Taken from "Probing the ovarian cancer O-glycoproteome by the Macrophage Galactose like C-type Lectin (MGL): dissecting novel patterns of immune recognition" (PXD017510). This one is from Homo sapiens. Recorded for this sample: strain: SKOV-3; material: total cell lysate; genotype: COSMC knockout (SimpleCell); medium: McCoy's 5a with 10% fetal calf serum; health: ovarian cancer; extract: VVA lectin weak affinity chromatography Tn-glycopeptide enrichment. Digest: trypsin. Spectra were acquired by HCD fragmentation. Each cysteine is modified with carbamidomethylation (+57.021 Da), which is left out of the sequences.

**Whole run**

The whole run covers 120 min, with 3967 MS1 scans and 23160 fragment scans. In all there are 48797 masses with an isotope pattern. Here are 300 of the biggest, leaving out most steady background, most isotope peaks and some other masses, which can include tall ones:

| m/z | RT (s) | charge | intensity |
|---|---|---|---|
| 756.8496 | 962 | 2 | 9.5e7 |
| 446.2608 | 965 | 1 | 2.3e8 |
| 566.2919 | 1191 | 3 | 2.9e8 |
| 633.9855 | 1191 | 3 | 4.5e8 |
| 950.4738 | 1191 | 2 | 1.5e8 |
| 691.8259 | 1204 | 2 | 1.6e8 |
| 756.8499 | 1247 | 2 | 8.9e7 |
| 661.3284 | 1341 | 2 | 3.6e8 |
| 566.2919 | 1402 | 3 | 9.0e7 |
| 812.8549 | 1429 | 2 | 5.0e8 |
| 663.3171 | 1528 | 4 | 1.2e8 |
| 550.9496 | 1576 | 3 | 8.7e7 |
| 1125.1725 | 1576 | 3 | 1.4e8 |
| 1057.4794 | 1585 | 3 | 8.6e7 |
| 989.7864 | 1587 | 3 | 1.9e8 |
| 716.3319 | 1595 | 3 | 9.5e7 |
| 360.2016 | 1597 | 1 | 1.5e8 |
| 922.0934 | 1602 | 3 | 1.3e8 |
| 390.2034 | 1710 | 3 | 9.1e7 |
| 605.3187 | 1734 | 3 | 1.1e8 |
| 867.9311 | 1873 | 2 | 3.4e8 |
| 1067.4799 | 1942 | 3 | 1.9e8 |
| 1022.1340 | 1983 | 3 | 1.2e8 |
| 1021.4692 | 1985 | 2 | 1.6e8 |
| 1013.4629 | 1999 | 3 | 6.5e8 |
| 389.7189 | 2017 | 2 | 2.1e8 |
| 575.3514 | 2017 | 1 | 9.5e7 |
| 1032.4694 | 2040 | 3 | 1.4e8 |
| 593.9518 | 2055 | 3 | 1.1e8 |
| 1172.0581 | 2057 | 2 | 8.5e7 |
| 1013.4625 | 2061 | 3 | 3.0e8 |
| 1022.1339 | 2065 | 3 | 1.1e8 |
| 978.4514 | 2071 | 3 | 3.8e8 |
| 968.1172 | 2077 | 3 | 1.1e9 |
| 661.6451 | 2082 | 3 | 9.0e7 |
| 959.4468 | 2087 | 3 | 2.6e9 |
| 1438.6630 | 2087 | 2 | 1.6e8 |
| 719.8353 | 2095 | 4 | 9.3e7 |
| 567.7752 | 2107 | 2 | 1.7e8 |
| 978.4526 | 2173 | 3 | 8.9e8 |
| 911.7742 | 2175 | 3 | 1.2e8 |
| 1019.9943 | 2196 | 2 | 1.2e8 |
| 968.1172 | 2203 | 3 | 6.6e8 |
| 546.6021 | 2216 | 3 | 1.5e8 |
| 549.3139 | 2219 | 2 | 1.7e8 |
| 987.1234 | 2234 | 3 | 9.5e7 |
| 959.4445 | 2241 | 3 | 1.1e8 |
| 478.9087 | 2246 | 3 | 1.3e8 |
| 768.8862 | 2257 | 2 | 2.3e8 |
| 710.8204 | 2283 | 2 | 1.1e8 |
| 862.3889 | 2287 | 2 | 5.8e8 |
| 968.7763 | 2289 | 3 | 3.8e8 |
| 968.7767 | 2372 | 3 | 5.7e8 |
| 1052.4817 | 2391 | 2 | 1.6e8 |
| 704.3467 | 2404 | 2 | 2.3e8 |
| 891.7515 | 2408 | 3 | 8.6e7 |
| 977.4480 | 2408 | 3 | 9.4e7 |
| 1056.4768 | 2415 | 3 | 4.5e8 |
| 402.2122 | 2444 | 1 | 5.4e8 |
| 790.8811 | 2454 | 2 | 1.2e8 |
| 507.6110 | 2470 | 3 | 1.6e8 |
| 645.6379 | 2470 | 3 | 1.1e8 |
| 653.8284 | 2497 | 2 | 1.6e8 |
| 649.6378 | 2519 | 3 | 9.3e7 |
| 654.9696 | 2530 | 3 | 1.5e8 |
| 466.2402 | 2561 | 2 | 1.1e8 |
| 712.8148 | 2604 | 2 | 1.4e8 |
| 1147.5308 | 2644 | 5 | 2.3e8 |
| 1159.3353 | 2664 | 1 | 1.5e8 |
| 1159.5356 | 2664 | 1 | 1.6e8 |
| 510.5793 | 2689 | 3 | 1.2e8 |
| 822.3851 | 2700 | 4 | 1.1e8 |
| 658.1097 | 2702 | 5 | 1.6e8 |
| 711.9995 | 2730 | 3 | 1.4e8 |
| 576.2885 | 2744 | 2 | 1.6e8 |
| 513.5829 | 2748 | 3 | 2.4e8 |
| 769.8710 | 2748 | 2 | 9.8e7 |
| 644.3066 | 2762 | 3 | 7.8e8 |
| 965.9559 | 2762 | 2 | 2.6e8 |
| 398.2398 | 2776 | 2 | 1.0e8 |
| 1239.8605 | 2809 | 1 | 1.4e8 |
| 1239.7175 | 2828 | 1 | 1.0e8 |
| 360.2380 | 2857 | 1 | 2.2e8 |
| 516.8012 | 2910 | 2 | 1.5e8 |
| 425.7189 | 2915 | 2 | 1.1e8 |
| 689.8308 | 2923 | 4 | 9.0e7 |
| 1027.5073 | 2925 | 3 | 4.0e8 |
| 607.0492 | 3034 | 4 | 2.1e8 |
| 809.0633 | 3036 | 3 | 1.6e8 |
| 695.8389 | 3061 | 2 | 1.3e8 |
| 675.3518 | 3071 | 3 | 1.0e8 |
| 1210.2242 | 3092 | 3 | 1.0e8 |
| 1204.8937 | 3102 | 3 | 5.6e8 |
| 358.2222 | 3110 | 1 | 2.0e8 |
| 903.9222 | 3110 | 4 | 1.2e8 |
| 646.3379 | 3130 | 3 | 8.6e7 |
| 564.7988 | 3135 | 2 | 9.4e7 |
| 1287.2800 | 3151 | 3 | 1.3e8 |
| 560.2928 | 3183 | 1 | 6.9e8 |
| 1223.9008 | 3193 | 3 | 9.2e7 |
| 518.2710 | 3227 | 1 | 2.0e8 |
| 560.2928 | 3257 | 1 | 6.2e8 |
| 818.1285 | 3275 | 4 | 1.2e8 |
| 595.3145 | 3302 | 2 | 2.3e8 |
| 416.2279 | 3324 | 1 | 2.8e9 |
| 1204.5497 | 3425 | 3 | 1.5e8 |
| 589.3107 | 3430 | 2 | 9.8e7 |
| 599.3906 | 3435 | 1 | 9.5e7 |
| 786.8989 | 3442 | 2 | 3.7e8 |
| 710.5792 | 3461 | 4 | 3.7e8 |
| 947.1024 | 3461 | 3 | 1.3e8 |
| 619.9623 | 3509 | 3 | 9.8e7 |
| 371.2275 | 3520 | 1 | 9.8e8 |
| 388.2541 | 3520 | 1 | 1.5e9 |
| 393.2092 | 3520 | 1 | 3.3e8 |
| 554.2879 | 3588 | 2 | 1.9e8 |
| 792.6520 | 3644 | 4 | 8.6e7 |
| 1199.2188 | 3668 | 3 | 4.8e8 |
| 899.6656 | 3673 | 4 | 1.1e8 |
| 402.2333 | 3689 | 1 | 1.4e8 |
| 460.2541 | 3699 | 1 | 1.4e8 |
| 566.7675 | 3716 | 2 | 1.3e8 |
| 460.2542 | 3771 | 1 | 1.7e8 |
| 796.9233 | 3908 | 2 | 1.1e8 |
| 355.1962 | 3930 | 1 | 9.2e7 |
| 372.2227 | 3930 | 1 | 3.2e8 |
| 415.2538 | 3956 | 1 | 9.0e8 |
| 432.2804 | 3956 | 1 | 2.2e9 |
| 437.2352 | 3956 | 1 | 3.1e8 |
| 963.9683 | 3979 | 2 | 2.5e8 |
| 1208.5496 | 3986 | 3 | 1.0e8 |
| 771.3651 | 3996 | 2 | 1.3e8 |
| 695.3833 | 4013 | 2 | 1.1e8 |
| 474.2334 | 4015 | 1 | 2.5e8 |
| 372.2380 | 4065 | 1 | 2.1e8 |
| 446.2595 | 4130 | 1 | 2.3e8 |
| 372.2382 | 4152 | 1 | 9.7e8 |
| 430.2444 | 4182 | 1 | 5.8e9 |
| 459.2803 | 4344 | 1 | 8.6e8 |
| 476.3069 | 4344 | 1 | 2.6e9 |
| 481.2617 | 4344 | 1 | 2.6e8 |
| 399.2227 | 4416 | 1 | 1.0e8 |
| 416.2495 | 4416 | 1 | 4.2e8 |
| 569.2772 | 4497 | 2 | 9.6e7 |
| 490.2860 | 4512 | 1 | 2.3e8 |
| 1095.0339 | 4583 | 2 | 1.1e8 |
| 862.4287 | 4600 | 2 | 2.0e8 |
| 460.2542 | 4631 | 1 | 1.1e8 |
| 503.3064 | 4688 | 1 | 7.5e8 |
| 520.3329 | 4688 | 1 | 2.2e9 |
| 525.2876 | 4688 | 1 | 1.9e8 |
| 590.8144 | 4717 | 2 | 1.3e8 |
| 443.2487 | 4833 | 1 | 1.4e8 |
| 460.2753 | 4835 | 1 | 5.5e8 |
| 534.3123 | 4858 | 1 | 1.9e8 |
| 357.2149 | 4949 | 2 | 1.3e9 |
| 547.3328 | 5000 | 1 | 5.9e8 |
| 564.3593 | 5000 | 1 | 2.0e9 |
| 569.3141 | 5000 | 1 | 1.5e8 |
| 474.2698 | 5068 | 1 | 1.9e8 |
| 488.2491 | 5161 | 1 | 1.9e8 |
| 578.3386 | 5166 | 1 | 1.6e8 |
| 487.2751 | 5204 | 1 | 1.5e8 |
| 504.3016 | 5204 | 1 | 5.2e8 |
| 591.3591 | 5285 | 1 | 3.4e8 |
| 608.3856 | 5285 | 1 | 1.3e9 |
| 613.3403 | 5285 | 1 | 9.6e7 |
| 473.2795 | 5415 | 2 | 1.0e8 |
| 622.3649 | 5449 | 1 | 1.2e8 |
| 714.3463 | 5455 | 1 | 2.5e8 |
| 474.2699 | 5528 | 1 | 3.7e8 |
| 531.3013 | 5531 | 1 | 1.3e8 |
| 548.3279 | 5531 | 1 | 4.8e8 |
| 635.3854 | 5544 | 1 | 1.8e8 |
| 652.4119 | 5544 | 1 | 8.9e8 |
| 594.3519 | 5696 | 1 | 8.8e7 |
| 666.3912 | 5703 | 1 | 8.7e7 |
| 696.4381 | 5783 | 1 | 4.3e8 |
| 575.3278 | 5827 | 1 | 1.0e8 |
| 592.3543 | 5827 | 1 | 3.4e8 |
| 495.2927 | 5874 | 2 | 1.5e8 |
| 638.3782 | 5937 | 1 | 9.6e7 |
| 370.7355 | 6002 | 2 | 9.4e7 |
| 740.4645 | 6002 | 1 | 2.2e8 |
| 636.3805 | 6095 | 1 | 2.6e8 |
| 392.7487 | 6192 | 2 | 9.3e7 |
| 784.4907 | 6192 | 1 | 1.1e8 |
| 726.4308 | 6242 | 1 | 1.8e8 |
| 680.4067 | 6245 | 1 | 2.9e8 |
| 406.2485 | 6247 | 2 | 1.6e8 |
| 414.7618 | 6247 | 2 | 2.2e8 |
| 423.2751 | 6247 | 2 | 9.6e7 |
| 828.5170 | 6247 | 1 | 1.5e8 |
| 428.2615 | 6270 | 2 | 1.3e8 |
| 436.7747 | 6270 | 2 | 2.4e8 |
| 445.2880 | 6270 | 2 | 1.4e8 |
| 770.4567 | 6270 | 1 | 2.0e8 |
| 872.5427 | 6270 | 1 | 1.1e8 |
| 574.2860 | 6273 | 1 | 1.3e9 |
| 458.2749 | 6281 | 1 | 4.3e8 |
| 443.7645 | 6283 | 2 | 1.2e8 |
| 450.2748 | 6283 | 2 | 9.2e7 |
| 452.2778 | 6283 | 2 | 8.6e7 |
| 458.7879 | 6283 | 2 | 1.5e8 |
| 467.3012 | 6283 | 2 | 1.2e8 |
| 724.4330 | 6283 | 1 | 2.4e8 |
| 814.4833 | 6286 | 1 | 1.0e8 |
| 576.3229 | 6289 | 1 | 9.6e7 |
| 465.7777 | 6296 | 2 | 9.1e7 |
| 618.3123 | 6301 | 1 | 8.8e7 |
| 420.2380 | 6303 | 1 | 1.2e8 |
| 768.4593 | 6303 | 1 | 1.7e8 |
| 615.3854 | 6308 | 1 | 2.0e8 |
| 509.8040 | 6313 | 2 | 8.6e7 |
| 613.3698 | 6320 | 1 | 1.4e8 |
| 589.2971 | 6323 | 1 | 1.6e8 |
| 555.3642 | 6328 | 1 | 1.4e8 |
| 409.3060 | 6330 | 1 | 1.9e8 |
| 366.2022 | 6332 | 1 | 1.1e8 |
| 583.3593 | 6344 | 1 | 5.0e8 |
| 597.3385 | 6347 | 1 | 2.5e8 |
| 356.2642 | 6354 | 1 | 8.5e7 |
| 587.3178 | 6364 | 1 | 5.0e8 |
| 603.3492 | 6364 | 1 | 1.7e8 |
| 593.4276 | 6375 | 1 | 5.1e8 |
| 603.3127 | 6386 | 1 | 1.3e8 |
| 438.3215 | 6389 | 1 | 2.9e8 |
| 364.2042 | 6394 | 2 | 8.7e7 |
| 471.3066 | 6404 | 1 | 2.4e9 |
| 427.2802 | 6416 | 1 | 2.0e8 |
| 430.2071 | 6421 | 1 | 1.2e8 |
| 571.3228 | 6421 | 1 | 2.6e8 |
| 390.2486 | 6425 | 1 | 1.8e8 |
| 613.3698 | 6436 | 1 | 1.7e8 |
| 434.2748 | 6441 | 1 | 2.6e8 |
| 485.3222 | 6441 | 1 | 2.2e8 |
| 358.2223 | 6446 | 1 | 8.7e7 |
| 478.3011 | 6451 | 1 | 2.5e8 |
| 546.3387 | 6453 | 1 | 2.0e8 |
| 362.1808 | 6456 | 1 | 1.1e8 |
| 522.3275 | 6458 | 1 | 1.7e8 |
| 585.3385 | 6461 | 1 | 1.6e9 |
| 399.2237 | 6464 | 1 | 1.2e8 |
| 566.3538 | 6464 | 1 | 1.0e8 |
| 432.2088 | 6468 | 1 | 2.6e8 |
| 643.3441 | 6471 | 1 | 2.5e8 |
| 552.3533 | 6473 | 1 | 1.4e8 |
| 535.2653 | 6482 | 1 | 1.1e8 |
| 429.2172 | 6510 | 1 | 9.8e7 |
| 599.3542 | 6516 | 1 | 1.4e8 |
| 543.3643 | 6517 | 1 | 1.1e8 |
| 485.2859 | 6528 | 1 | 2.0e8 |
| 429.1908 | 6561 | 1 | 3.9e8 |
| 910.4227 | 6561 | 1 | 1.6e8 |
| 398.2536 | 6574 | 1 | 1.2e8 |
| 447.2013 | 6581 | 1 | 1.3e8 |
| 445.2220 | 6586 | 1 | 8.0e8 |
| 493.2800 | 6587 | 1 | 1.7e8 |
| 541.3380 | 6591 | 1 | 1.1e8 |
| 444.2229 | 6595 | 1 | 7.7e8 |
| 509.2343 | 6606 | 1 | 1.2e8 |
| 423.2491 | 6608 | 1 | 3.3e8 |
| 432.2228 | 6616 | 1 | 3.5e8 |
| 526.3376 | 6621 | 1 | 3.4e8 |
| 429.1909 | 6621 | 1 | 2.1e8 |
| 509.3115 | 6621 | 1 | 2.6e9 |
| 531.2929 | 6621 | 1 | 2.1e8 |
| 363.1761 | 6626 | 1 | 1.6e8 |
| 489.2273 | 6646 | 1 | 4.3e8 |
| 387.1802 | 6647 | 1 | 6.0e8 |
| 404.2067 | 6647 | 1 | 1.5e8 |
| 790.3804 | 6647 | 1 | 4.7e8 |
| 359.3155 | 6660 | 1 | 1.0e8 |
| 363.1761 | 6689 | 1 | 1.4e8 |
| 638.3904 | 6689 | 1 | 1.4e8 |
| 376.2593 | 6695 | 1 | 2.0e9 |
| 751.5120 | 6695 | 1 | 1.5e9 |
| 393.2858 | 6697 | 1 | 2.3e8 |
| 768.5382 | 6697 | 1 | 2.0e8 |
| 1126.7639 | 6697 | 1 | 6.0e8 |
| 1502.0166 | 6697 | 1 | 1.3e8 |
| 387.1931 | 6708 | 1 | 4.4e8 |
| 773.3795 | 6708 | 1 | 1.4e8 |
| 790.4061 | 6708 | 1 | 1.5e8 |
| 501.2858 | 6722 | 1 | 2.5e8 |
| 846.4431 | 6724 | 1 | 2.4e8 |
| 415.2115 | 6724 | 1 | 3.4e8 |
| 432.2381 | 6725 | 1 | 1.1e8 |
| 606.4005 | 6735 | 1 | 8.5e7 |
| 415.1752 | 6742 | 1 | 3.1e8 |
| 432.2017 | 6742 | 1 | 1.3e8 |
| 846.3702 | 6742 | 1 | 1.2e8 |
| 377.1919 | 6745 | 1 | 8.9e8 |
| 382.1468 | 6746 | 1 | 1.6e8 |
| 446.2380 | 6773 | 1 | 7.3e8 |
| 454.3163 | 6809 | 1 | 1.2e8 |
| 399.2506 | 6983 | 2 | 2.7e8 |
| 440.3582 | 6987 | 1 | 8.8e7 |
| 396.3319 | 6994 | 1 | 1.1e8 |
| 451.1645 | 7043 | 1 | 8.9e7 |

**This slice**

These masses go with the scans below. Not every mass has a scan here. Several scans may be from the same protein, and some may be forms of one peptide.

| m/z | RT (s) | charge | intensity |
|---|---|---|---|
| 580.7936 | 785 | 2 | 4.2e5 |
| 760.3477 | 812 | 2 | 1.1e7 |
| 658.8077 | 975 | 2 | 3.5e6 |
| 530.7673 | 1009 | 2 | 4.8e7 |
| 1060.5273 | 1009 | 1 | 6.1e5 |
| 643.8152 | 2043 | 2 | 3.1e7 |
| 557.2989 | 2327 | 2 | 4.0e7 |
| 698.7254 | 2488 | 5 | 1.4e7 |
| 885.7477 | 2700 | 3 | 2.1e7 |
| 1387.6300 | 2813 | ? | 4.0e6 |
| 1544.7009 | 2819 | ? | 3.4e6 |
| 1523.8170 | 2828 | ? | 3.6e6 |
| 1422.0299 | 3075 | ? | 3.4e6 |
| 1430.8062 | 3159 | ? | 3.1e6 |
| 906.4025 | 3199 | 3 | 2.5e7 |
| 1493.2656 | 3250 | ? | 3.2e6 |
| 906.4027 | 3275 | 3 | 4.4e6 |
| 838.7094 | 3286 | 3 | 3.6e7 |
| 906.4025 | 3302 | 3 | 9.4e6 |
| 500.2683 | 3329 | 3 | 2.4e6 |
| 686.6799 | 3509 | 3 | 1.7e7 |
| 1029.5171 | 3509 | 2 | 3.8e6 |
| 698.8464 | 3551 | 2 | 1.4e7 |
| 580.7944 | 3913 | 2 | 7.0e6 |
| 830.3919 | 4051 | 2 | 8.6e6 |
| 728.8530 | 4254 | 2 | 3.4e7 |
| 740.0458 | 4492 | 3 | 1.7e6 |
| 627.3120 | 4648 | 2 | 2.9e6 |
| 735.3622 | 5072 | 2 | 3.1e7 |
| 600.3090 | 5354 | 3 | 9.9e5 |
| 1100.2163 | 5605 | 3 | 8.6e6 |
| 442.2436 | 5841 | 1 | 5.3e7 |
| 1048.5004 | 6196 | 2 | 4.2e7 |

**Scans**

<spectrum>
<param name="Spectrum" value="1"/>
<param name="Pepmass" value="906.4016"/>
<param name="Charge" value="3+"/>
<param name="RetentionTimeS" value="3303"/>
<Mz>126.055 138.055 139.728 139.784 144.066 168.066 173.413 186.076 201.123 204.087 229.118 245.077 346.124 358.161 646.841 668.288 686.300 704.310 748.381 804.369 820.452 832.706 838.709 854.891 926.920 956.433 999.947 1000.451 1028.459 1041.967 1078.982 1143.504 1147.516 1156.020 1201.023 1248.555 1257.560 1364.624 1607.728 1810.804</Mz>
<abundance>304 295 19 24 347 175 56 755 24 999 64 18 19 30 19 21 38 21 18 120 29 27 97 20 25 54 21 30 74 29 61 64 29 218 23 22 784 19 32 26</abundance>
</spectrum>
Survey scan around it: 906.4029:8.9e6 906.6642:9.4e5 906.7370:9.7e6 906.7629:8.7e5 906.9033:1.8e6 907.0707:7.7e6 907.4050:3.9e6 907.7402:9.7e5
ID: unassigned

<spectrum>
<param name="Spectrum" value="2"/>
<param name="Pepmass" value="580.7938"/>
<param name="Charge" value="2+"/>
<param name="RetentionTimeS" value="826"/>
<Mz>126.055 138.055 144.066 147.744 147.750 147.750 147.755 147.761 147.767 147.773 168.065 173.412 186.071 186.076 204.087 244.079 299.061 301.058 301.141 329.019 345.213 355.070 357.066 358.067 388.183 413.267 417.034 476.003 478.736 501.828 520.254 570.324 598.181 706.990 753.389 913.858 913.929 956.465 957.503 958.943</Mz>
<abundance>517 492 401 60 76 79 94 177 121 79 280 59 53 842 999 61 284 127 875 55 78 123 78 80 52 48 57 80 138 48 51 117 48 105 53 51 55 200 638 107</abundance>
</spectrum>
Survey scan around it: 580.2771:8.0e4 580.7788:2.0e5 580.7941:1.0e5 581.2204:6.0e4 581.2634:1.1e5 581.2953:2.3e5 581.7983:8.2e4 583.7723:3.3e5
ID: unassigned

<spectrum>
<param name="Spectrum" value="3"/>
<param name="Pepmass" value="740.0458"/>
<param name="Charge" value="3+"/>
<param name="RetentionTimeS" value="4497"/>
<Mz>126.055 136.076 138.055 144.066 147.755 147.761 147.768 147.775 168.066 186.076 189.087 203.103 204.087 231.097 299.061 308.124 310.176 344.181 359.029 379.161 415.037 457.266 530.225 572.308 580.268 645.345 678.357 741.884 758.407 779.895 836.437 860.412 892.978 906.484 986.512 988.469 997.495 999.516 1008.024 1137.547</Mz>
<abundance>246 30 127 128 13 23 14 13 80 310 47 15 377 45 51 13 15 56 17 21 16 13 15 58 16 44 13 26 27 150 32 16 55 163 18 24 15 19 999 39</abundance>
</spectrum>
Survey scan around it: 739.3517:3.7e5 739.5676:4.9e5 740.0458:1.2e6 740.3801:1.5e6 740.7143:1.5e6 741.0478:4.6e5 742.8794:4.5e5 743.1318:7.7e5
ID: T[HexNAc]ELLPGDRDNLAIQT[HexNAc]R (0.20); else T[HexNAc]ELLPGDRDN[HexNAc]LAIQTR (0.10)
The peaks do not settle the modification site.
Source protein: Insulin-like growth factor-binding protein 7 (IGFBP7, Q16270), if the peptide is right
Peak identities (top candidate): y12^2 779.90, y14^2 892.98, y9^2 645.35, y13^2 836.44

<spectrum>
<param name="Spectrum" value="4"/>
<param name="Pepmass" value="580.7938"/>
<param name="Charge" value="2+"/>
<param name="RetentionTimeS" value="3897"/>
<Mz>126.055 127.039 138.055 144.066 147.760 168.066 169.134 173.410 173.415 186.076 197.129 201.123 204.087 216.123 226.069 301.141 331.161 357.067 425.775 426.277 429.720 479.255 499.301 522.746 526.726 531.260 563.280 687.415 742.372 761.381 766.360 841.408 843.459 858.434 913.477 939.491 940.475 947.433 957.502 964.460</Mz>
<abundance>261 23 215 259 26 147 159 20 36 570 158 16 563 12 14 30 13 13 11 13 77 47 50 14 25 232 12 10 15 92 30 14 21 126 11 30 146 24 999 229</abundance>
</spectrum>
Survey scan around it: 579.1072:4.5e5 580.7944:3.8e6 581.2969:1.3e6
ID: VPPTTEGT[HexNAc]R (0.55); else VPPT[HexNAc]TEGTR (0.15); else VPPTT[HexNAc]EGTR (0.10)
The peaks do not settle the modification site.
Source protein: Rho GTPase-activating protein SYDE1 (SYDE1, Q6ZW31)
Peak identities (top candidate): y8^2 531.26, y7 964.46, a2 169.13, b2 197.13, y5 766.36, y7-NH3 947.43, y8-NH3^2 522.75

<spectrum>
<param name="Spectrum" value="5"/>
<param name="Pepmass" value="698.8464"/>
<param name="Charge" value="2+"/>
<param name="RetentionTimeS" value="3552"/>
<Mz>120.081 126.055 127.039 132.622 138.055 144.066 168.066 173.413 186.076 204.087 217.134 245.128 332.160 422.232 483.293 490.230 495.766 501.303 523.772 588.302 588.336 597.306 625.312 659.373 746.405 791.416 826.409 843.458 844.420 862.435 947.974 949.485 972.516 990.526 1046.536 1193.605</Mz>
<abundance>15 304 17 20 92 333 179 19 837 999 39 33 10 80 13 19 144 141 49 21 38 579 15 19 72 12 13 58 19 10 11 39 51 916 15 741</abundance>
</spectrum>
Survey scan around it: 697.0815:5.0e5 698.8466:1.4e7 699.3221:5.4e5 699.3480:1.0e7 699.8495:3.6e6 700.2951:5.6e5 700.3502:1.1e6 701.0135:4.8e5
ID: FPSASPGSLK with O-linked sugar of composition HexNAc2 (+406.159 Da); the site is not settled (0.90)
Source protein: Tumor protein p53-inducible protein 13 (TP53I13, Q8NBR0)
Peak identities: ox HexNAc 204.09, Y0 990.53, ox HexNAc-H2O 186.08, Y1 1193.61, Y1^2 597.31, ox HexNAc fragment 144.07, ox HexNAc-2H2O 168.07, Y0^2 495.77, y5 501.30, ox HexNAc fragment 138.06, y9^2 422.23, y8 746.41, y9 843.46, a2 217.13, y6 588.34, b2 245.13, y7 659.37, b9 844.42, b5 490.23, imm(F) 120.08, y5-H2O 483.29, b9-H2O 826.41, b3 332.16

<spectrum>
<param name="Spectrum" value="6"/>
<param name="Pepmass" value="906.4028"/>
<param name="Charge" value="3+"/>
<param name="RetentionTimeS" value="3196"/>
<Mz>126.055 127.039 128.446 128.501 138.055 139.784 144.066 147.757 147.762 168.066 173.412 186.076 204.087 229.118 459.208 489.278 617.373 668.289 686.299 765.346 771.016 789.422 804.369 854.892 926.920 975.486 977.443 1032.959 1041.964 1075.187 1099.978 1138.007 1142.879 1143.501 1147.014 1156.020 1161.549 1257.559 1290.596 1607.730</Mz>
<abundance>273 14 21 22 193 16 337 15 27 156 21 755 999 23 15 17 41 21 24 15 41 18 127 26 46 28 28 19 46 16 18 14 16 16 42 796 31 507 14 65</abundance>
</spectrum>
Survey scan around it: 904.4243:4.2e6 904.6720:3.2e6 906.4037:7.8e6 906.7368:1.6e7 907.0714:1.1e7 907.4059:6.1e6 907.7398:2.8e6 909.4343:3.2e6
ID: IDET[HexNAc]GS[HexNAc]TPGYEGEGEGDKNISR (0.20); else IDETGS[HexNAc]T[HexNAc]PGYEGEGEGDKNISR (0.15)
The peaks do not settle the modification site.
Source protein: Neuropilin-1 (NRP1, O14786), if the peptide is right
Peak identities (top candidate): y15^2 804.37, y15 1607.73, y5 617.37, y11 1161.55, y9 975.49, y16^2 854.89, b2 229.12, y7 789.42, y4 489.28, y12 1290.60

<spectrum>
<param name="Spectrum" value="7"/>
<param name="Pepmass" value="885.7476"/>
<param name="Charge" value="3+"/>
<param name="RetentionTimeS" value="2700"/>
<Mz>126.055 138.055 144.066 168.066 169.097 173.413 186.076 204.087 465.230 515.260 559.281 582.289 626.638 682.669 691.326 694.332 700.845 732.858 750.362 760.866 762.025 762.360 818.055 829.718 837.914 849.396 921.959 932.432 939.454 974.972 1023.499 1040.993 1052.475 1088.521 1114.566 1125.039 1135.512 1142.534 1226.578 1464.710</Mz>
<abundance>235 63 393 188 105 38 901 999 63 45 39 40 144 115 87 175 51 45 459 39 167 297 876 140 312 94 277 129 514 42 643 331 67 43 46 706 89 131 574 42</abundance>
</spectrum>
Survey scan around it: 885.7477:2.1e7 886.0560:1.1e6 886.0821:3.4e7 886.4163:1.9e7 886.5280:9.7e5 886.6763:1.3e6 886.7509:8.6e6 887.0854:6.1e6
ID: no confident match

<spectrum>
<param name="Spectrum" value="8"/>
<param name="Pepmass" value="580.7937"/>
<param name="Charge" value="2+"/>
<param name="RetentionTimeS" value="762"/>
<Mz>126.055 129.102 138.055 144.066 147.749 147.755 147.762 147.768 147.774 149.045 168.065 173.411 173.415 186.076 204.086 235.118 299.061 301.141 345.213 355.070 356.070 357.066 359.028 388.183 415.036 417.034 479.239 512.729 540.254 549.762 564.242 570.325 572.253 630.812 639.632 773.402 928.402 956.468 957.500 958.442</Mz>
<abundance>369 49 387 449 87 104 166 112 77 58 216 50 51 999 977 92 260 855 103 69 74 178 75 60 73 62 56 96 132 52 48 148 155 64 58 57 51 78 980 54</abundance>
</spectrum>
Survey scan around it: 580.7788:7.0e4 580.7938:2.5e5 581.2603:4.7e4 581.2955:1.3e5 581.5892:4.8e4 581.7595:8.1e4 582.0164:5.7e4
ID: unassigned

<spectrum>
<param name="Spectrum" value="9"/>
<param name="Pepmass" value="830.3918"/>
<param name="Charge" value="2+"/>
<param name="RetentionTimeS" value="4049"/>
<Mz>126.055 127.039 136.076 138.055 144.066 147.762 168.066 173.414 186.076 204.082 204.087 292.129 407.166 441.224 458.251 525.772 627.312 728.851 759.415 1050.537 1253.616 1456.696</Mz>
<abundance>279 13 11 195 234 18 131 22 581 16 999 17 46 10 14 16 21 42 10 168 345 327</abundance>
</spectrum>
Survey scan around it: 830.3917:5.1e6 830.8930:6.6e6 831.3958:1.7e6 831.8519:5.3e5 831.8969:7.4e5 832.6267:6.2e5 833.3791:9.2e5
ID: no peptide assigned

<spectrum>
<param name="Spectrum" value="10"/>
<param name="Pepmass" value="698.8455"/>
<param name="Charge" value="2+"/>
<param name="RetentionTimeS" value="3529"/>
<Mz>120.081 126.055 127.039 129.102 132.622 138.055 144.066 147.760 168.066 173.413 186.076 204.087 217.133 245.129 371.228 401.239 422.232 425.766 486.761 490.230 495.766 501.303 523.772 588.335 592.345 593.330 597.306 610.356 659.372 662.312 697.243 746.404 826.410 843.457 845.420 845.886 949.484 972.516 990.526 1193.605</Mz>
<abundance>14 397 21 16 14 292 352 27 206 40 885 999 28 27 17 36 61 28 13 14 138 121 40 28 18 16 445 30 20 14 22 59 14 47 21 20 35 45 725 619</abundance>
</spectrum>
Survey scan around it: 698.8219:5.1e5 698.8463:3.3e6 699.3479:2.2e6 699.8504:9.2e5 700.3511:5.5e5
ID: FPSASPGSLK plus O-linked sugar of composition HexNAc2 (+406.159 Da), site not determined (0.90)
Source protein: Tumor protein p53-inducible protein 13 (TP53I13, Q8NBR0)
Peak identities: ox HexNAc 204.09, ox HexNAc-H2O 186.08, Y0 990.53, Y1 1193.61, Y1^2 597.31, ox HexNAc fragment 144.07, ox HexNAc fragment 138.06, ox HexNAc-2H2O 168.07, Y0^2 495.77, y5 501.30, y9^2 422.23, y8 746.40, y9 843.46, y6 588.34, a2 217.13, b2 245.13, y7 659.37, y1-H2O 129.10, b9-H2O 826.41, b5 490.23, imm(F) 120.08

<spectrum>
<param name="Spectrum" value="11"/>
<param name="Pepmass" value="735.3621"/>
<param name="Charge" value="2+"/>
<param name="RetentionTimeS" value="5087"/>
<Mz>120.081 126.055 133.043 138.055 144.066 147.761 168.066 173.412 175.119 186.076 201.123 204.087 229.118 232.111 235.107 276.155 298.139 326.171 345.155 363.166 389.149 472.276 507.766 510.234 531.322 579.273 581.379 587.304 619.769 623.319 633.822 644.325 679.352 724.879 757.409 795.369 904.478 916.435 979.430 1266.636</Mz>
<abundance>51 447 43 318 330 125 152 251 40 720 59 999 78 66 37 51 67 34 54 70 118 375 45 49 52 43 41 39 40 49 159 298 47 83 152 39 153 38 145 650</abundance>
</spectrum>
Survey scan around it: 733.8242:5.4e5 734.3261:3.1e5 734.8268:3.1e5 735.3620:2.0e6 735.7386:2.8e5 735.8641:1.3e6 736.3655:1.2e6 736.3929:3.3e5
ID: FS[Glycan:O-HexNAc1]QFLGDPVEK (0.90)
Source protein: EF-hand calcium-binding domain-containing protein 14 (EFCAB14, O75071)
Peak identities: ox HexNAc 204.09, ox HexNAc-H2O 186.08, Y0 1266.64, y4 472.28, ox HexNAc fragment 144.07, ox HexNAc fragment 138.06, y6 644.33, Y0^2 633.82, y8 904.48, y7 757.41, ox HexNAc-2H2O 168.07, internal VE 229.12, b3 363.17, internal VE-CO 201.12, b3-H2O 345.16, imm(F) 120.08, y2 276.16, b5 623.32, b4 510.23, y9-H2O^2 507.77, b7 795.37, y5 587.30, b2 235.11, internal PVE 326.17

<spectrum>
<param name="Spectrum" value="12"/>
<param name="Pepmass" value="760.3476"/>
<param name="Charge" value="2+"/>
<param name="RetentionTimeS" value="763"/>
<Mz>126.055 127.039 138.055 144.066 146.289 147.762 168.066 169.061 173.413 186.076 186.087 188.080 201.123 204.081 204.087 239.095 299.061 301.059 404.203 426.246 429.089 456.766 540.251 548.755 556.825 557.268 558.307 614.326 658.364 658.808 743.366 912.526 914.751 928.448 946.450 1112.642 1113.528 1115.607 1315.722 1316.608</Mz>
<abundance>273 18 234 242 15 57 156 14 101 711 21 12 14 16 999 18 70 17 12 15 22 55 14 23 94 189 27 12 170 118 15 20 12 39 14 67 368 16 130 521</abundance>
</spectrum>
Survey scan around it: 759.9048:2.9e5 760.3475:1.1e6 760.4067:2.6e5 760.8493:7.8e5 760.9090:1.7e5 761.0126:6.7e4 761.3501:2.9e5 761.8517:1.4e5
ID: GQGQETSGPPR, carrying O-linked sugar of composition HexNAc2 (+406.159 Da) at an undetermined site (0.90)
Source protein: Beta-1,4-galactosyltransferase 7 (B4GALT7, Q9UBV7)
Peak identities: ox HexNAc 204.09, ox HexNAc-H2O 186.08, Y1 1316.61, Y0 1113.53, ox HexNAc fragment 144.07, ox HexNAc fragment 138.06, Y0^2 557.27, ox HexNAc-2H2O 168.07, Y1^2 658.81, y9 928.45, b2 186.09, y4 426.25, y7 743.37, b2-NH3 169.06, y6 614.33

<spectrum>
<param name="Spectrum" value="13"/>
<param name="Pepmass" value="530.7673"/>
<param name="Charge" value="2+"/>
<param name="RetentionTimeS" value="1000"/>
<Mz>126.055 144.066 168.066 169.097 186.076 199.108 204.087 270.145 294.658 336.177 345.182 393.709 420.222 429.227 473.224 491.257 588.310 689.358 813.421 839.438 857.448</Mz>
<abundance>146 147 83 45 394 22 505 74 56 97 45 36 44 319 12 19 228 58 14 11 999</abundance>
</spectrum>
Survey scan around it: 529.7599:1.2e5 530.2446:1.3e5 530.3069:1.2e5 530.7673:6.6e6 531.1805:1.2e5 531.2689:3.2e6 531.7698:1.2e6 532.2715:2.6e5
ID: unidentified

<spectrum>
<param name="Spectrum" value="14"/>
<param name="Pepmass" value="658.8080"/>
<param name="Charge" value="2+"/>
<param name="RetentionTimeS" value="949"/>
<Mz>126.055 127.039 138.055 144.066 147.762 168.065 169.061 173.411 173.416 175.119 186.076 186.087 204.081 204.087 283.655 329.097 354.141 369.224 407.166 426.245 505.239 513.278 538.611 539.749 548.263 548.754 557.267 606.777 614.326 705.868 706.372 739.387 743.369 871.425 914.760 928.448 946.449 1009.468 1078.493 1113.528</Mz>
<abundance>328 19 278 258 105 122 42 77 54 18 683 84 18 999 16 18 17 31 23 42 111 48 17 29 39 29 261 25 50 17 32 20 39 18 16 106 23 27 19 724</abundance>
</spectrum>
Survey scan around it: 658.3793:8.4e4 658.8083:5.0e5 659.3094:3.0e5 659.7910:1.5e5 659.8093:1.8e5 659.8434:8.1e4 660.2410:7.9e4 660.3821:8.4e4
ID: GQGQETSGPPR plus O-linked sugar of composition HexNAc1 (+203.079 Da), site not determined (0.90)
Source protein: Beta-1,4-galactosyltransferase 7 (B4GALT7, Q9UBV7)
Peak identities: ox HexNAc 204.09, Y0 1113.53, ox HexNAc-H2O 186.08, ox HexNAc fragment 138.06, Y0^2 557.27, ox HexNAc fragment 144.07, ox HexNAc-2H2O 168.07, y9 928.45, b2 186.09, y6 614.33, y5 513.28, b2-NH3 169.06, y4 426.25, y7 743.37, y3 369.22, y8 871.43, y1 175.12, b4-NH3 354.14

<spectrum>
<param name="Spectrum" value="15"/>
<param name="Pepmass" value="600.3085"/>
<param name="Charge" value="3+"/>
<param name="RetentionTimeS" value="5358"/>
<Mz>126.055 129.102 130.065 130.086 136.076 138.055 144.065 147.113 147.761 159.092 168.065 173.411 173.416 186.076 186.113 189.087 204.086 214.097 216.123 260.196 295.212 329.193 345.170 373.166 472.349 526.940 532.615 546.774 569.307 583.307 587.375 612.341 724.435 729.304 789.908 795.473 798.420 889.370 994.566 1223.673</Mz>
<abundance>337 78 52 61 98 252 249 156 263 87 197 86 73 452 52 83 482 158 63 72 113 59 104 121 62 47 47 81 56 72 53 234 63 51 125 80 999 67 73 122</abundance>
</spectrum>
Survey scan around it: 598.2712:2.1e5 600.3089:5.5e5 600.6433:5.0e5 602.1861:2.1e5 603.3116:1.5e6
ID: WWT[Glycan:O-HexNAc1]QAQAHDLVIK (0.90)
Source protein: Apolipoprotein L1 (APOL1, O14791)
Peak identities: Y0^2 798.42, ox HexNAc 204.09, ox HexNAc-H2O 186.08, ox HexNAc fragment 138.06, ox HexNAc fragment 144.07, y11^2 612.34, ox HexNAc-2H2O 168.07, y1 147.11, y11 1223.67, b2 373.17, a2 345.17, imm(W) 159.09, y7 795.47, y1-H2O 129.10, y9 994.57, y2 260.20, y6 724.44, y4 472.35, y1-NH3 130.09, y5 587.38, Y0^3 532.62

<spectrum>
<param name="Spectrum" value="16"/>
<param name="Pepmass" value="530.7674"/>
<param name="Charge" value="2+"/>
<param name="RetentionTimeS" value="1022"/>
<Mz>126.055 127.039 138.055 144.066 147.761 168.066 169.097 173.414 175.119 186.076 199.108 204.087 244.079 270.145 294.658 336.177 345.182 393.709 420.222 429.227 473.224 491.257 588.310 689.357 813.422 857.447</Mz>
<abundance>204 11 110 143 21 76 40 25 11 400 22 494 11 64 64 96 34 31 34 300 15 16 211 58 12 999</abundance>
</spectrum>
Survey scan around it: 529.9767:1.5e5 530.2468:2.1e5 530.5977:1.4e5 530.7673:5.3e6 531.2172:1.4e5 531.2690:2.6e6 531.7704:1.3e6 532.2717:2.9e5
ID: APTPGTASR with O-linked sugar of composition HexNAc1 (+203.079 Da) (unlocalised) (0.90)
Source protein: von Willebrand factor A domain-containing protein 1 (VWA1, Q6PCB0)
Peak identities: Y0 857.45, ox HexNAc 204.09, ox HexNAc-H2O 186.08, Y0^2 429.23, y6 588.31, ox HexNAc fragment 144.07, ox HexNAc fragment 138.06, y7-H2O^2 336.18, ox HexNAc-2H2O 168.07, b3 270.15, y6^2 294.66, y7 689.36, b2 169.10, y7^2 345.18, y8^2 393.71, internal PT 199.11, y5 491.26, y1 175.12

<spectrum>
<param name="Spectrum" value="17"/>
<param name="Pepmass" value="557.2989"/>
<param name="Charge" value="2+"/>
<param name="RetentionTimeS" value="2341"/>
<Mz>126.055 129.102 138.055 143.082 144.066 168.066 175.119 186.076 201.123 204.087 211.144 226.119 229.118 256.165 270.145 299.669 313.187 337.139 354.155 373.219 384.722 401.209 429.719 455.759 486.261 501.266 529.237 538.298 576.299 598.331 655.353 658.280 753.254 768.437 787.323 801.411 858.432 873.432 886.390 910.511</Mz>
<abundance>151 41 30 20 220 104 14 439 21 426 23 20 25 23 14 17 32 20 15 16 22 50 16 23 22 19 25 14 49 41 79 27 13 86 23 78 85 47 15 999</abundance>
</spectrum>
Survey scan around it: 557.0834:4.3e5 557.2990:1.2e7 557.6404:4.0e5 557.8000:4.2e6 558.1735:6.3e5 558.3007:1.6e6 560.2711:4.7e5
ID: AALGPQPT[HexNAc]R (0.40)
Source protein: Tumor protein p53-inducible protein 13 (TP53I13, Q8NBR0), if the peptide is right
Peak identities: y6 858.43, y5 801.41, y5^2 401.21, y3 576.30, b4 313.19, b3 256.17, y7^2 486.26, b2 143.08, y6^2 429.72, y1 175.12, b6 538.30

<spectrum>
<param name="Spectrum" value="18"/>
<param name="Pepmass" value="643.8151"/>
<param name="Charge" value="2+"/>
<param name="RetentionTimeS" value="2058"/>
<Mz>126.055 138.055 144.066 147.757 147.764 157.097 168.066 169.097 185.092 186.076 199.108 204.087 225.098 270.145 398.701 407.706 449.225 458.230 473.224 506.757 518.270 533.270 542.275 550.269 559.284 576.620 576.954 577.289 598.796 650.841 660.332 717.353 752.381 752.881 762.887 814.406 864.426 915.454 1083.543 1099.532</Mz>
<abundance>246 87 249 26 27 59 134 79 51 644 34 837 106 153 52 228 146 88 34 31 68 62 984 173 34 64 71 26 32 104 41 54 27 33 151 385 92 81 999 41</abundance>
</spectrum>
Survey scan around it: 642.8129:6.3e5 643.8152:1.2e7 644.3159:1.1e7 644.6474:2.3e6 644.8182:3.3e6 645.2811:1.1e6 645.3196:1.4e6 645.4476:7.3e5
ID: APTPGTASREP, carrying O-linked sugar of composition HexNAc1 (+203.079 Da) at an undetermined site (0.90)
Source protein: von Willebrand factor A domain-containing protein 1 (VWA1, Q6PCB0)
Peak identities: Y0 1083.54, Y0^2 542.28, ox HexNAc 204.09, ox HexNAc-H2O 186.08, y8 814.41, ox HexNAc fragment 144.07, y8^2 407.71, b3 270.15, y9-H2O^2 449.23, ox HexNAc-2H2O 168.07, y9^2 458.23, ox HexNAc fragment 138.06, y9 915.45, b2 169.10, y7 717.35, y8-H2O^2 398.70, y6 660.33, y5 559.28, internal PT 199.11, y10^2 506.76

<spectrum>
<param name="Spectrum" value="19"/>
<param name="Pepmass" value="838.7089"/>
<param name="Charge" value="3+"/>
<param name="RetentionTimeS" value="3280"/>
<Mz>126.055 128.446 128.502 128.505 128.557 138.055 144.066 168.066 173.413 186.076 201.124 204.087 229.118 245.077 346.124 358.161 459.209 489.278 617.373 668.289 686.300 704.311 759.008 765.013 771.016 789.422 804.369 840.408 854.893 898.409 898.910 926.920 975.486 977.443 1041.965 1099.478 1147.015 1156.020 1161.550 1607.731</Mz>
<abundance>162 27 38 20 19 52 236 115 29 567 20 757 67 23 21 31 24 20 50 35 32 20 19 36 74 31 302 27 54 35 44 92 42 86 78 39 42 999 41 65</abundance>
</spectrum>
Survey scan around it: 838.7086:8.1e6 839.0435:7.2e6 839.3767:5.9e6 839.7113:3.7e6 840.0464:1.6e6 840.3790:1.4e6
ID: no confident match

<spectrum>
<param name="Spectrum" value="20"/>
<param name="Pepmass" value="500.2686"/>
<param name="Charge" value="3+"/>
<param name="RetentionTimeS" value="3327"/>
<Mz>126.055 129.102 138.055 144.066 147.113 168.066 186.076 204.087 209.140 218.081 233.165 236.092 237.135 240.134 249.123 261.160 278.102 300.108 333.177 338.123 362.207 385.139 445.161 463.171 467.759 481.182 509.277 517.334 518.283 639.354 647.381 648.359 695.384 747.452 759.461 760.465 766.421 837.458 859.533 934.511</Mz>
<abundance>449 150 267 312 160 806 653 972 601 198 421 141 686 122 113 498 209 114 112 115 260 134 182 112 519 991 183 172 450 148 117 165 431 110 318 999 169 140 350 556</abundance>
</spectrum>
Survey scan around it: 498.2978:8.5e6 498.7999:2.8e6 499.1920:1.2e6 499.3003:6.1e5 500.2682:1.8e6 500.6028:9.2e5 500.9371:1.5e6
ID: IFTPAAPVHTNK plus O-linked sugar of composition HexNAc1 (+203.079 Da), site not determined (0.90)
Source protein: Putative divalent cation/proton antiporter TMEM165 (TMEM165, Q9HC07)
Peak identities: ox HexNAc 204.09, ox HexNAc-2H2O 168.07, internal VH 237.14, ox HexNAc-H2O 186.08, internal VH-CO 209.14, b9 934.51, b9^2 467.76, b2 261.16, b10^2 518.28, y6 695.38, a2 233.17, ox HexNAc fragment 144.07, ox HexNAc fragment 138.06, b3 362.21, b10-H2O^2 509.28, y7 766.42, Y0^2 648.36, y1 147.11, y1-H2O 129.10, y8 837.46, internal PAA 240.13, internal FT 249.12

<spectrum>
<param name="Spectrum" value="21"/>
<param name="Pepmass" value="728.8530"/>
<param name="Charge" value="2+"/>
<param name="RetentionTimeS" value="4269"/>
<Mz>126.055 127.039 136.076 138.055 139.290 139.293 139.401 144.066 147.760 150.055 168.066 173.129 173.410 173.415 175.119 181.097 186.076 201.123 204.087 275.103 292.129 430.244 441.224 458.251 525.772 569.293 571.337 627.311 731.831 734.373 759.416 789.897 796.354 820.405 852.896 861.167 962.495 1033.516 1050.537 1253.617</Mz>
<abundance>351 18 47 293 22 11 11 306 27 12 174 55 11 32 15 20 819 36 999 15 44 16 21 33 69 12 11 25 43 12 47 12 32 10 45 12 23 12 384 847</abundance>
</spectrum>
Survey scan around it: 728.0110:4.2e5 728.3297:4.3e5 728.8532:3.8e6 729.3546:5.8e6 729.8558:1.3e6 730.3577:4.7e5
ID: YQSTLPWR with O-linked sugar of composition HexNAc2 (+406.159 Da) (unlocalised) (0.90)
Source protein: Sushi domain-containing protein 5 (SUSD5, O60279)
Peak identities: ox HexNAc 204.09, Y1 1253.62, ox HexNAc-H2O 186.08, Y0 1050.54, ox HexNAc fragment 144.07, ox HexNAc fragment 138.06, ox HexNAc-2H2O 168.07, Y0^2 525.77, y6 759.42, imm(Y) 136.08, b2 292.13, y3 458.25, Y1^2 627.31, y3-NH3 441.22, b2-NH3 275.10, y1 175.12, y4 571.34

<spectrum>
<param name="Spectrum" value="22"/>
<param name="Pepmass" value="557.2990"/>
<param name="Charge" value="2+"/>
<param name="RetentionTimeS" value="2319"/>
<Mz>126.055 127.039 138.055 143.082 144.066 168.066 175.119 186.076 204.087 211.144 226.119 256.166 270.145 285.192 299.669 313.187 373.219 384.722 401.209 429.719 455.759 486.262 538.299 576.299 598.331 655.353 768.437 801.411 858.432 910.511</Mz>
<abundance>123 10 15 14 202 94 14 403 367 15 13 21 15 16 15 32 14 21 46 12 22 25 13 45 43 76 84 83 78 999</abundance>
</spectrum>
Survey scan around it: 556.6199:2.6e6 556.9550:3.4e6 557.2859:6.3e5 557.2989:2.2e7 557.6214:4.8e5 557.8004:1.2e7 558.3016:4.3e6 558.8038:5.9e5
ID: AALGPQPT[HexNAc]R (0.40)
Source protein: Tumor protein p53-inducible protein 13 (TP53I13, Q8NBR0), if the peptide is right
Peak identities: y5 801.41, y6 858.43, y5^2 401.21, y3 576.30, b4 313.19, y7^2 486.26, b3 256.17, a4 285.19, y1 175.12, b2 143.08, b6 538.30, y6^2 429.72

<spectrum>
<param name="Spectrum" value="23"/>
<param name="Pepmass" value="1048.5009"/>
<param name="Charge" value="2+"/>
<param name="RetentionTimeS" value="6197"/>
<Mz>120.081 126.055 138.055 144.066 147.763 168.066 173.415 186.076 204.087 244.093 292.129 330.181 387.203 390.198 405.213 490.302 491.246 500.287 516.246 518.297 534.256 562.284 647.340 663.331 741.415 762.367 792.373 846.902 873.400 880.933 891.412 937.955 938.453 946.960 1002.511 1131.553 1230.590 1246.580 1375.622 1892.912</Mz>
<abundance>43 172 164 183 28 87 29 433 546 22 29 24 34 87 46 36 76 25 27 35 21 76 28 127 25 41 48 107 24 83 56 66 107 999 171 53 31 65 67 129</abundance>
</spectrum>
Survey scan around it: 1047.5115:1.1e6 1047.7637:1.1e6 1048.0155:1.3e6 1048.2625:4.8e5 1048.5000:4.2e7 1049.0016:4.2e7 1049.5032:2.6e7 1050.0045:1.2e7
ID: LSFGLEDEPLETATKEN, carrying O-linked sugar of composition HexNAc1 (+203.079 Da) at an undetermined site (0.90)
Source protein: Erlin-2 (ERLIN2, O94905)
Peak identities: Y0^2 946.96, ox HexNAc 204.09, ox HexNAc-H2O 186.08, ox HexNAc fragment 144.07, y9 1002.51, ox HexNAc fragment 138.06, Y0 1892.91, y6 663.33, y15^2 846.90, ox HexNAc-2H2O 168.07, y3 390.20, b16^2 880.93, y4 491.25, y5 562.28, y12 1375.62, y11 1246.58, b8 891.41, y10 1131.55, y7 792.37, b4 405.21, imm(F) 120.08, b7 762.37, a5 490.30, b5 518.30, b4-H2O 387.20, b11 1230.59, internal SFG 292.13, b6 647.34, b5-H2O 500.29, b8-H2O 873.40, b3-H2O 330.18, y2-H2O 244.09

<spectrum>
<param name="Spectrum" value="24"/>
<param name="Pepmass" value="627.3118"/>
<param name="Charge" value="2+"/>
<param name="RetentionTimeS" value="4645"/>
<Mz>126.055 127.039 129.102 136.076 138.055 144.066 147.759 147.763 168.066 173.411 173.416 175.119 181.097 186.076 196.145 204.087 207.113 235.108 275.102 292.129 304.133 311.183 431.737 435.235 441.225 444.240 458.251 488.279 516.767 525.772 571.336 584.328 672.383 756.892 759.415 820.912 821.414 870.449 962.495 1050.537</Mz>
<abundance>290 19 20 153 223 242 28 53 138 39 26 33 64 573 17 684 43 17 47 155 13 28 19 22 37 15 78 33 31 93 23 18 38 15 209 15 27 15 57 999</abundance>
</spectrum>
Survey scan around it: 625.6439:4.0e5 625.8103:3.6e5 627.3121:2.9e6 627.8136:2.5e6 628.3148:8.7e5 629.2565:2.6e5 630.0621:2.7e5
ID: YQSTLPWR, carrying O-linked sugar of composition HexNAc1 (+203.079 Da) at an undetermined site (0.90)
Source protein: Sushi domain-containing protein 5 (SUSD5, O60279)
Peak identities: Y0 1050.54, ox HexNAc 204.09, ox HexNAc-H2O 186.08, ox HexNAc fragment 144.07, ox HexNAc fragment 138.06, y6 759.42, b2 292.13, imm(Y) 136.08, ox HexNAc-2H2O 168.07, Y0^2 525.77, y3 458.25, b2-NH3 275.10, y5 672.38, y3-NH3 441.23, y1 175.12, y4 571.34, y7-H2O^2 435.24, y7^2 444.24, y7-NH3 870.45

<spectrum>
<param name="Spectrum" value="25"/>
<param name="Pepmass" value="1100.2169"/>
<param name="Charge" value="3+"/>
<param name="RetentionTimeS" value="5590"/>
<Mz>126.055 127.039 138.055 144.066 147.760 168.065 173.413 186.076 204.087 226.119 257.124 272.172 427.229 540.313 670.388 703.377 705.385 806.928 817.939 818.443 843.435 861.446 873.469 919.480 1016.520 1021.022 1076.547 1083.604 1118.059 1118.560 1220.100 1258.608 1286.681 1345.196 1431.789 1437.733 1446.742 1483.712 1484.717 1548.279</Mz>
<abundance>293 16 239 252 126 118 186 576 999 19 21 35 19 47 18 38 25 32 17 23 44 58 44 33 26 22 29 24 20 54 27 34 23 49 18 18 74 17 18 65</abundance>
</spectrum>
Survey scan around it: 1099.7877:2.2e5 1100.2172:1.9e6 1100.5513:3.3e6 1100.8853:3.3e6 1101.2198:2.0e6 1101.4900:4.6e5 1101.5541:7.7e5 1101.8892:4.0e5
ID: no reliable match

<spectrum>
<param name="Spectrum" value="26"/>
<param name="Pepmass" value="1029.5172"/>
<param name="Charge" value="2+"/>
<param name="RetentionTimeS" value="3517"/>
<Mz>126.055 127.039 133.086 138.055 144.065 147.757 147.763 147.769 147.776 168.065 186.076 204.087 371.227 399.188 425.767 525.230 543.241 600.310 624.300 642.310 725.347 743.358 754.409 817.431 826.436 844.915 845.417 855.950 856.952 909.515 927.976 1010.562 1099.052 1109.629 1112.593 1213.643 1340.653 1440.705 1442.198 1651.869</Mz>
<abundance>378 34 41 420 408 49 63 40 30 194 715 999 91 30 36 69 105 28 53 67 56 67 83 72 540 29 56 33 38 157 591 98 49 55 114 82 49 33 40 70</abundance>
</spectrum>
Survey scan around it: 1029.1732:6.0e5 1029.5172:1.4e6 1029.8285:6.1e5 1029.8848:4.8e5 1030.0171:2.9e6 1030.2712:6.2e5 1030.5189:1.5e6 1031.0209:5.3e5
ID: GS[HexNAc]PS[HexNAc]DVVTPIVTQHSK (0.35)
Source protein: Dyslexia-associated protein KIAA0319-like protein (KIAA0319L, Q8IZA0), if the peptide is right
Peak identities: y8 909.52, y9 1010.56, y10 1109.63, y14^2 855.95, b11-H2O 1440.71, y5 600.31

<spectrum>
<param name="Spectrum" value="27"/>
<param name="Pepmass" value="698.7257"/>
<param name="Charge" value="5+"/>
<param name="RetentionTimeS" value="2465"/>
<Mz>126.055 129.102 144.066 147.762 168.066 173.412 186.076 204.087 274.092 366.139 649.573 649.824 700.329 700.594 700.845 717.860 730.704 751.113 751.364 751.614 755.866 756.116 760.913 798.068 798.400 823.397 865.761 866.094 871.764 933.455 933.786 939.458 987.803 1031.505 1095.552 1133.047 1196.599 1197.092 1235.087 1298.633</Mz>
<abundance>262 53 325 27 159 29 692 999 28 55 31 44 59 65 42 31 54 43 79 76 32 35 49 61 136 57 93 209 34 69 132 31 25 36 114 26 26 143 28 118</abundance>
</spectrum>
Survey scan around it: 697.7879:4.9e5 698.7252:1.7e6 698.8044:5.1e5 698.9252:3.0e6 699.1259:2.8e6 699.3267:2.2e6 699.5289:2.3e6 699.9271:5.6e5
ID: unassigned

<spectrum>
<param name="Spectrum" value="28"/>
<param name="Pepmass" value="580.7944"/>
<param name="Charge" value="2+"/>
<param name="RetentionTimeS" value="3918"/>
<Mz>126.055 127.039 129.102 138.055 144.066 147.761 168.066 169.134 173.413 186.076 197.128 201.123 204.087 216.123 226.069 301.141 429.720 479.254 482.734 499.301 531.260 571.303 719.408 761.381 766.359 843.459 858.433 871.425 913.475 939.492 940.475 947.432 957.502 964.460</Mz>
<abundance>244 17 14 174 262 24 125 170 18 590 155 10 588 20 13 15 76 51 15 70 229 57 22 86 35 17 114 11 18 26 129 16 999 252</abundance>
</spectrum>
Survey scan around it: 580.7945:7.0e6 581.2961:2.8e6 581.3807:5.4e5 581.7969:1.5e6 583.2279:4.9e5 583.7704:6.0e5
ID: VPPTTEGT[HexNAc]R (0.65); else VPPTT[HexNAc]EGTR (0.20)
The peaks do not settle the modification site.
Source protein: Rho GTPase-activating protein SYDE1 (SYDE1, Q6ZW31)
Peak identities (top candidate): y7 964.46, y8^2 531.26, a2 169.13, b2 197.13, y5 766.36, y7-NH3 947.43, y7^2 482.73

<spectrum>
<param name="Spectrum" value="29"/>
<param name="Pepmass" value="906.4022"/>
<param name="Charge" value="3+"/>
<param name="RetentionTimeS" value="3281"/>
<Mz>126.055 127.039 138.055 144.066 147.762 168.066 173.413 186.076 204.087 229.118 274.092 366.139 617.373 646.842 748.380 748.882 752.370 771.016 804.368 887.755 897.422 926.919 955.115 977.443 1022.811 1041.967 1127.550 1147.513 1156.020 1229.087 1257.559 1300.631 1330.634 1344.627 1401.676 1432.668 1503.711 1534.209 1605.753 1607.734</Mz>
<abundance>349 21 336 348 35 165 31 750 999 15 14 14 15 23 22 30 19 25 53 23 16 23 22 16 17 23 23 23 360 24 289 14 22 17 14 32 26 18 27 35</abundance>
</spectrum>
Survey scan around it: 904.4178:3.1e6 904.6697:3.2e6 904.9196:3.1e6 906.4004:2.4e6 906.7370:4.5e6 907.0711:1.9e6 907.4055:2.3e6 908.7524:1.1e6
ID: IDET[HexNAc]GST[HexNAc]PGYEGEGEGDKNISR (0.15); else IDET[HexNAc]GS[HexNAc]TPGYEGEGEGDKNISR (0.10); else IDETGS[HexNAc]T[HexNAc]PGYEGEGEGDKNISR (0.10)
The peaks do not settle the modification site.
Source protein: Neuropilin-1 (NRP1, O14786), if the peptide is right
Peak identities (top candidate): y15^2 804.37, y15 1607.73, b2 229.12, y5 617.37

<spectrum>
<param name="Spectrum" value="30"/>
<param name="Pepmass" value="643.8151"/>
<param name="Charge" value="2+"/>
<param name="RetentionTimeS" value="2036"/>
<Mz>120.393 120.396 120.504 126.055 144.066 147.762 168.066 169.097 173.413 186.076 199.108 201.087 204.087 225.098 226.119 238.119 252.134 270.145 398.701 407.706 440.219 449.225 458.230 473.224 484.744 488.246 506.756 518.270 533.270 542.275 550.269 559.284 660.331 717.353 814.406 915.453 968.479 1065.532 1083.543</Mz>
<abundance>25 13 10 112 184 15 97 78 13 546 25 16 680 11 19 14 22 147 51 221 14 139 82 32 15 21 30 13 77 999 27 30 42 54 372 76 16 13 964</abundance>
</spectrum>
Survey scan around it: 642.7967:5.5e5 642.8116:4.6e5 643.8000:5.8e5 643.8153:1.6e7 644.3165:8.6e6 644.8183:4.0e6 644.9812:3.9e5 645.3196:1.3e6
ID: no reliable match

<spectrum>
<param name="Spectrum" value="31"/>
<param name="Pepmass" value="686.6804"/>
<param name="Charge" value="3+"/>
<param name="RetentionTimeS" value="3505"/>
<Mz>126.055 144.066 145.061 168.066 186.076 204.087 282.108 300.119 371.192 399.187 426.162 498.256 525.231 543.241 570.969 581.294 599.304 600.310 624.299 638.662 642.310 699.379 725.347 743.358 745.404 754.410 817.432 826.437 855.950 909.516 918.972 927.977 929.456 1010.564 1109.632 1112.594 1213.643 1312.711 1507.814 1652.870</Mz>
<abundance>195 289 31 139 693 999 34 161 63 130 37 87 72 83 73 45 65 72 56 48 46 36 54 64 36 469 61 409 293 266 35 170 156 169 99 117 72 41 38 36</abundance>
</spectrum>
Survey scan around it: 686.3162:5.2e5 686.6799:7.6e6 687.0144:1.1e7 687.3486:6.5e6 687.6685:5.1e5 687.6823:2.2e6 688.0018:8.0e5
ID: GS[HexNAc]PS[HexNAc]DVVTPIVTQHSK (0.25); else GS[HexNAc]PSDVVT[HexNAc]PIVTQHSK (0.10)
The peaks do not settle the modification site.
Source protein: Dyslexia-associated protein KIAA0319-like protein (KIAA0319L, Q8IZA0), if the peptide is right
Peak identities (top candidate): y14^2 855.95, y8 909.52, y9 1010.56, y10 1109.63, y14^3 570.97, y5 600.31, y6 699.38

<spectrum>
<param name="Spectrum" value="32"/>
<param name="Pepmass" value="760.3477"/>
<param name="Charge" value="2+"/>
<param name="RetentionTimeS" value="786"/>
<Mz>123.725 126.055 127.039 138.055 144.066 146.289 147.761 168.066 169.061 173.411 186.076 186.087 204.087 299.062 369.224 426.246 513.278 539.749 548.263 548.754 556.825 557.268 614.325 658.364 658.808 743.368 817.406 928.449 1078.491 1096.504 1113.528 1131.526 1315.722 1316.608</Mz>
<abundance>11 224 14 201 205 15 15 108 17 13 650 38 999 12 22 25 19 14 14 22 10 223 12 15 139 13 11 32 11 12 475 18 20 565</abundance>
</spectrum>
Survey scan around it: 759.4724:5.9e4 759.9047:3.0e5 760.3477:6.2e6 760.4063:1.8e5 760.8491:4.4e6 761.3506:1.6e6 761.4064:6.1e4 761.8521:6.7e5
ID: GQGQETSGPPR plus O-linked sugar of composition HexNAc2 (+406.159 Da), site not determined (0.90)
Source protein: Beta-1,4-galactosyltransferase 7 (B4GALT7, Q9UBV7)
Peak identities: ox HexNAc 204.09, ox HexNAc-H2O 186.08, Y1 1316.61, Y0 1113.53, Y0^2 557.27, ox HexNAc fragment 144.07, ox HexNAc fragment 138.06, Y1^2 658.81, ox HexNAc-2H2O 168.07, b2 186.09, y9 928.45, y4 426.25, y3 369.22, y5 513.28, b2-NH3 169.06, y7 743.37, y6 614.33

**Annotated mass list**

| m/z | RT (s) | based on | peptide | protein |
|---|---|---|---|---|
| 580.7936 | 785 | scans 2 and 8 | unlabelled | - |
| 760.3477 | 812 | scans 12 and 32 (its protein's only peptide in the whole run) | GQGQETSGPPR plus O-linked sugar of composition HexNAc2 (+406.159 Da), site not determined | B4GALT7 (rests on one peptide) |
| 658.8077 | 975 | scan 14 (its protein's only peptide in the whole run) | GQGQETSGPPR with O-linked sugar of composition HexNAc1 (+203.079 Da) (unlocalised) | B4GALT7 (rests on one peptide) |
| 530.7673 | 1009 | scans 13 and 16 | APTPGTASR with O-linked sugar of composition HexNAc1 (+203.079 Da); the site is not settled | VWA1 |
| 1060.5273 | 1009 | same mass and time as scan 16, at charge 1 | APTPGTASR with O-linked sugar of composition HexNAc1 (+203.079 Da); the site is not settled | VWA1 |
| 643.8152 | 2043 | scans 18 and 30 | APTPGTASREP, carrying O-linked sugar of composition HexNAc1 (+203.079 Da) at an undetermined site | VWA1 |
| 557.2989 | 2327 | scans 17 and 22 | AALGPQPT[HexNAc]R (only a guess) | TP53I13, if the peptide is right |
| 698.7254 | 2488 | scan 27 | unlabelled | - |
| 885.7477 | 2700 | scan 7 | unlabelled | - |
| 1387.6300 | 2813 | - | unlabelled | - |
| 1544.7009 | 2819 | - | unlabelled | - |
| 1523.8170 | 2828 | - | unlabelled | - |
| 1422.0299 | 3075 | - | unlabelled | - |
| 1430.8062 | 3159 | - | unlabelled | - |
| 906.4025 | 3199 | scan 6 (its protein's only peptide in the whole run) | IDET[HexNAc]GS[HexNAc]TPGYEGEGEGDKNISR (only a guess) | NRP1, if the peptide is right (rests on one peptide) |
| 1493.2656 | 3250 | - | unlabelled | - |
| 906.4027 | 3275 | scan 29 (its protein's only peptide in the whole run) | IDET[HexNAc]GST[HexNAc]PGYEGEGEGDKNISR (only a guess) | NRP1, if the peptide is right (rests on one peptide) |
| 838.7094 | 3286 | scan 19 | unlabelled | - |
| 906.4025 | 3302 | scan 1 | unlabelled | - |
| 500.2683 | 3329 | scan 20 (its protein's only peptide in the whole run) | IFTPAAPVHTNK with O-linked sugar of composition HexNAc1 (+203.079 Da); the site is not settled | TMEM165 (rests on one peptide) |
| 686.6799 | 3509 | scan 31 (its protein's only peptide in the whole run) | GS[HexNAc]PS[HexNAc]DVVTPIVTQHSK (only a guess) | KIAA0319L, if the peptide is right (rests on one peptide) |
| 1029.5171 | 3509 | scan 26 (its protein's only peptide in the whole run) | GS[HexNAc]PS[HexNAc]DVVTPIVTQHSK (only a guess) | KIAA0319L, if the peptide is right (rests on one peptide) |
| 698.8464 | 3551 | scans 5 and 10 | FPSASPGSLK plus O-linked sugar of composition HexNAc2 (+406.159 Da), site not determined | TP53I13 |
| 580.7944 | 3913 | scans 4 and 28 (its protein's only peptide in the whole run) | VPPTTEGT[HexNAc]R (site uncertain) | SYDE1 (rests on one peptide) |
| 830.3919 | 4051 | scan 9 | unlabelled | - |
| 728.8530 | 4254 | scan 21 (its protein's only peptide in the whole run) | YQSTLPWR with O-linked sugar of composition HexNAc2 (+406.159 Da); the site is not settled | SUSD5 (rests on one peptide) |
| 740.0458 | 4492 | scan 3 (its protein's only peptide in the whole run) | T[HexNAc]ELLPGDRDNLAIQT[HexNAc]R (only a guess) | IGFBP7, if the peptide is right (rests on one peptide) |
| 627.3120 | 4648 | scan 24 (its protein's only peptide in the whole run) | YQSTLPWR + O-linked sugar of composition HexNAc1 (+203.079 Da) (site open) | SUSD5 (rests on one peptide) |
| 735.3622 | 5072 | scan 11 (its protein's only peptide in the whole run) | FS[Glycan:O-HexNAc1]QFLGDPVEK | EFCAB14 (rests on one peptide) |
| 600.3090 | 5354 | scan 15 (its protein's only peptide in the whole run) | WWT[Glycan:O-HexNAc1]QAQAHDLVIK | APOL1 (rests on one peptide) |
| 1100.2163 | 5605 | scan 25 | unlabelled | - |
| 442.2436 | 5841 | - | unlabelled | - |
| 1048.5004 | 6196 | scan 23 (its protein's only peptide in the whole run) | LSFGLEDEPLETATKEN + O-linked sugar of composition HexNAc1 (+203.079 Da) (site open) | ERLIN2 (rests on one peptide) |

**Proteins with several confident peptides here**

- Scans 16 and 18: 2 peptides of von Willebrand factor A domain-containing protein 1 (VWA1, Q6PCB0). These scans cover residues 435-445 of its 445 residues.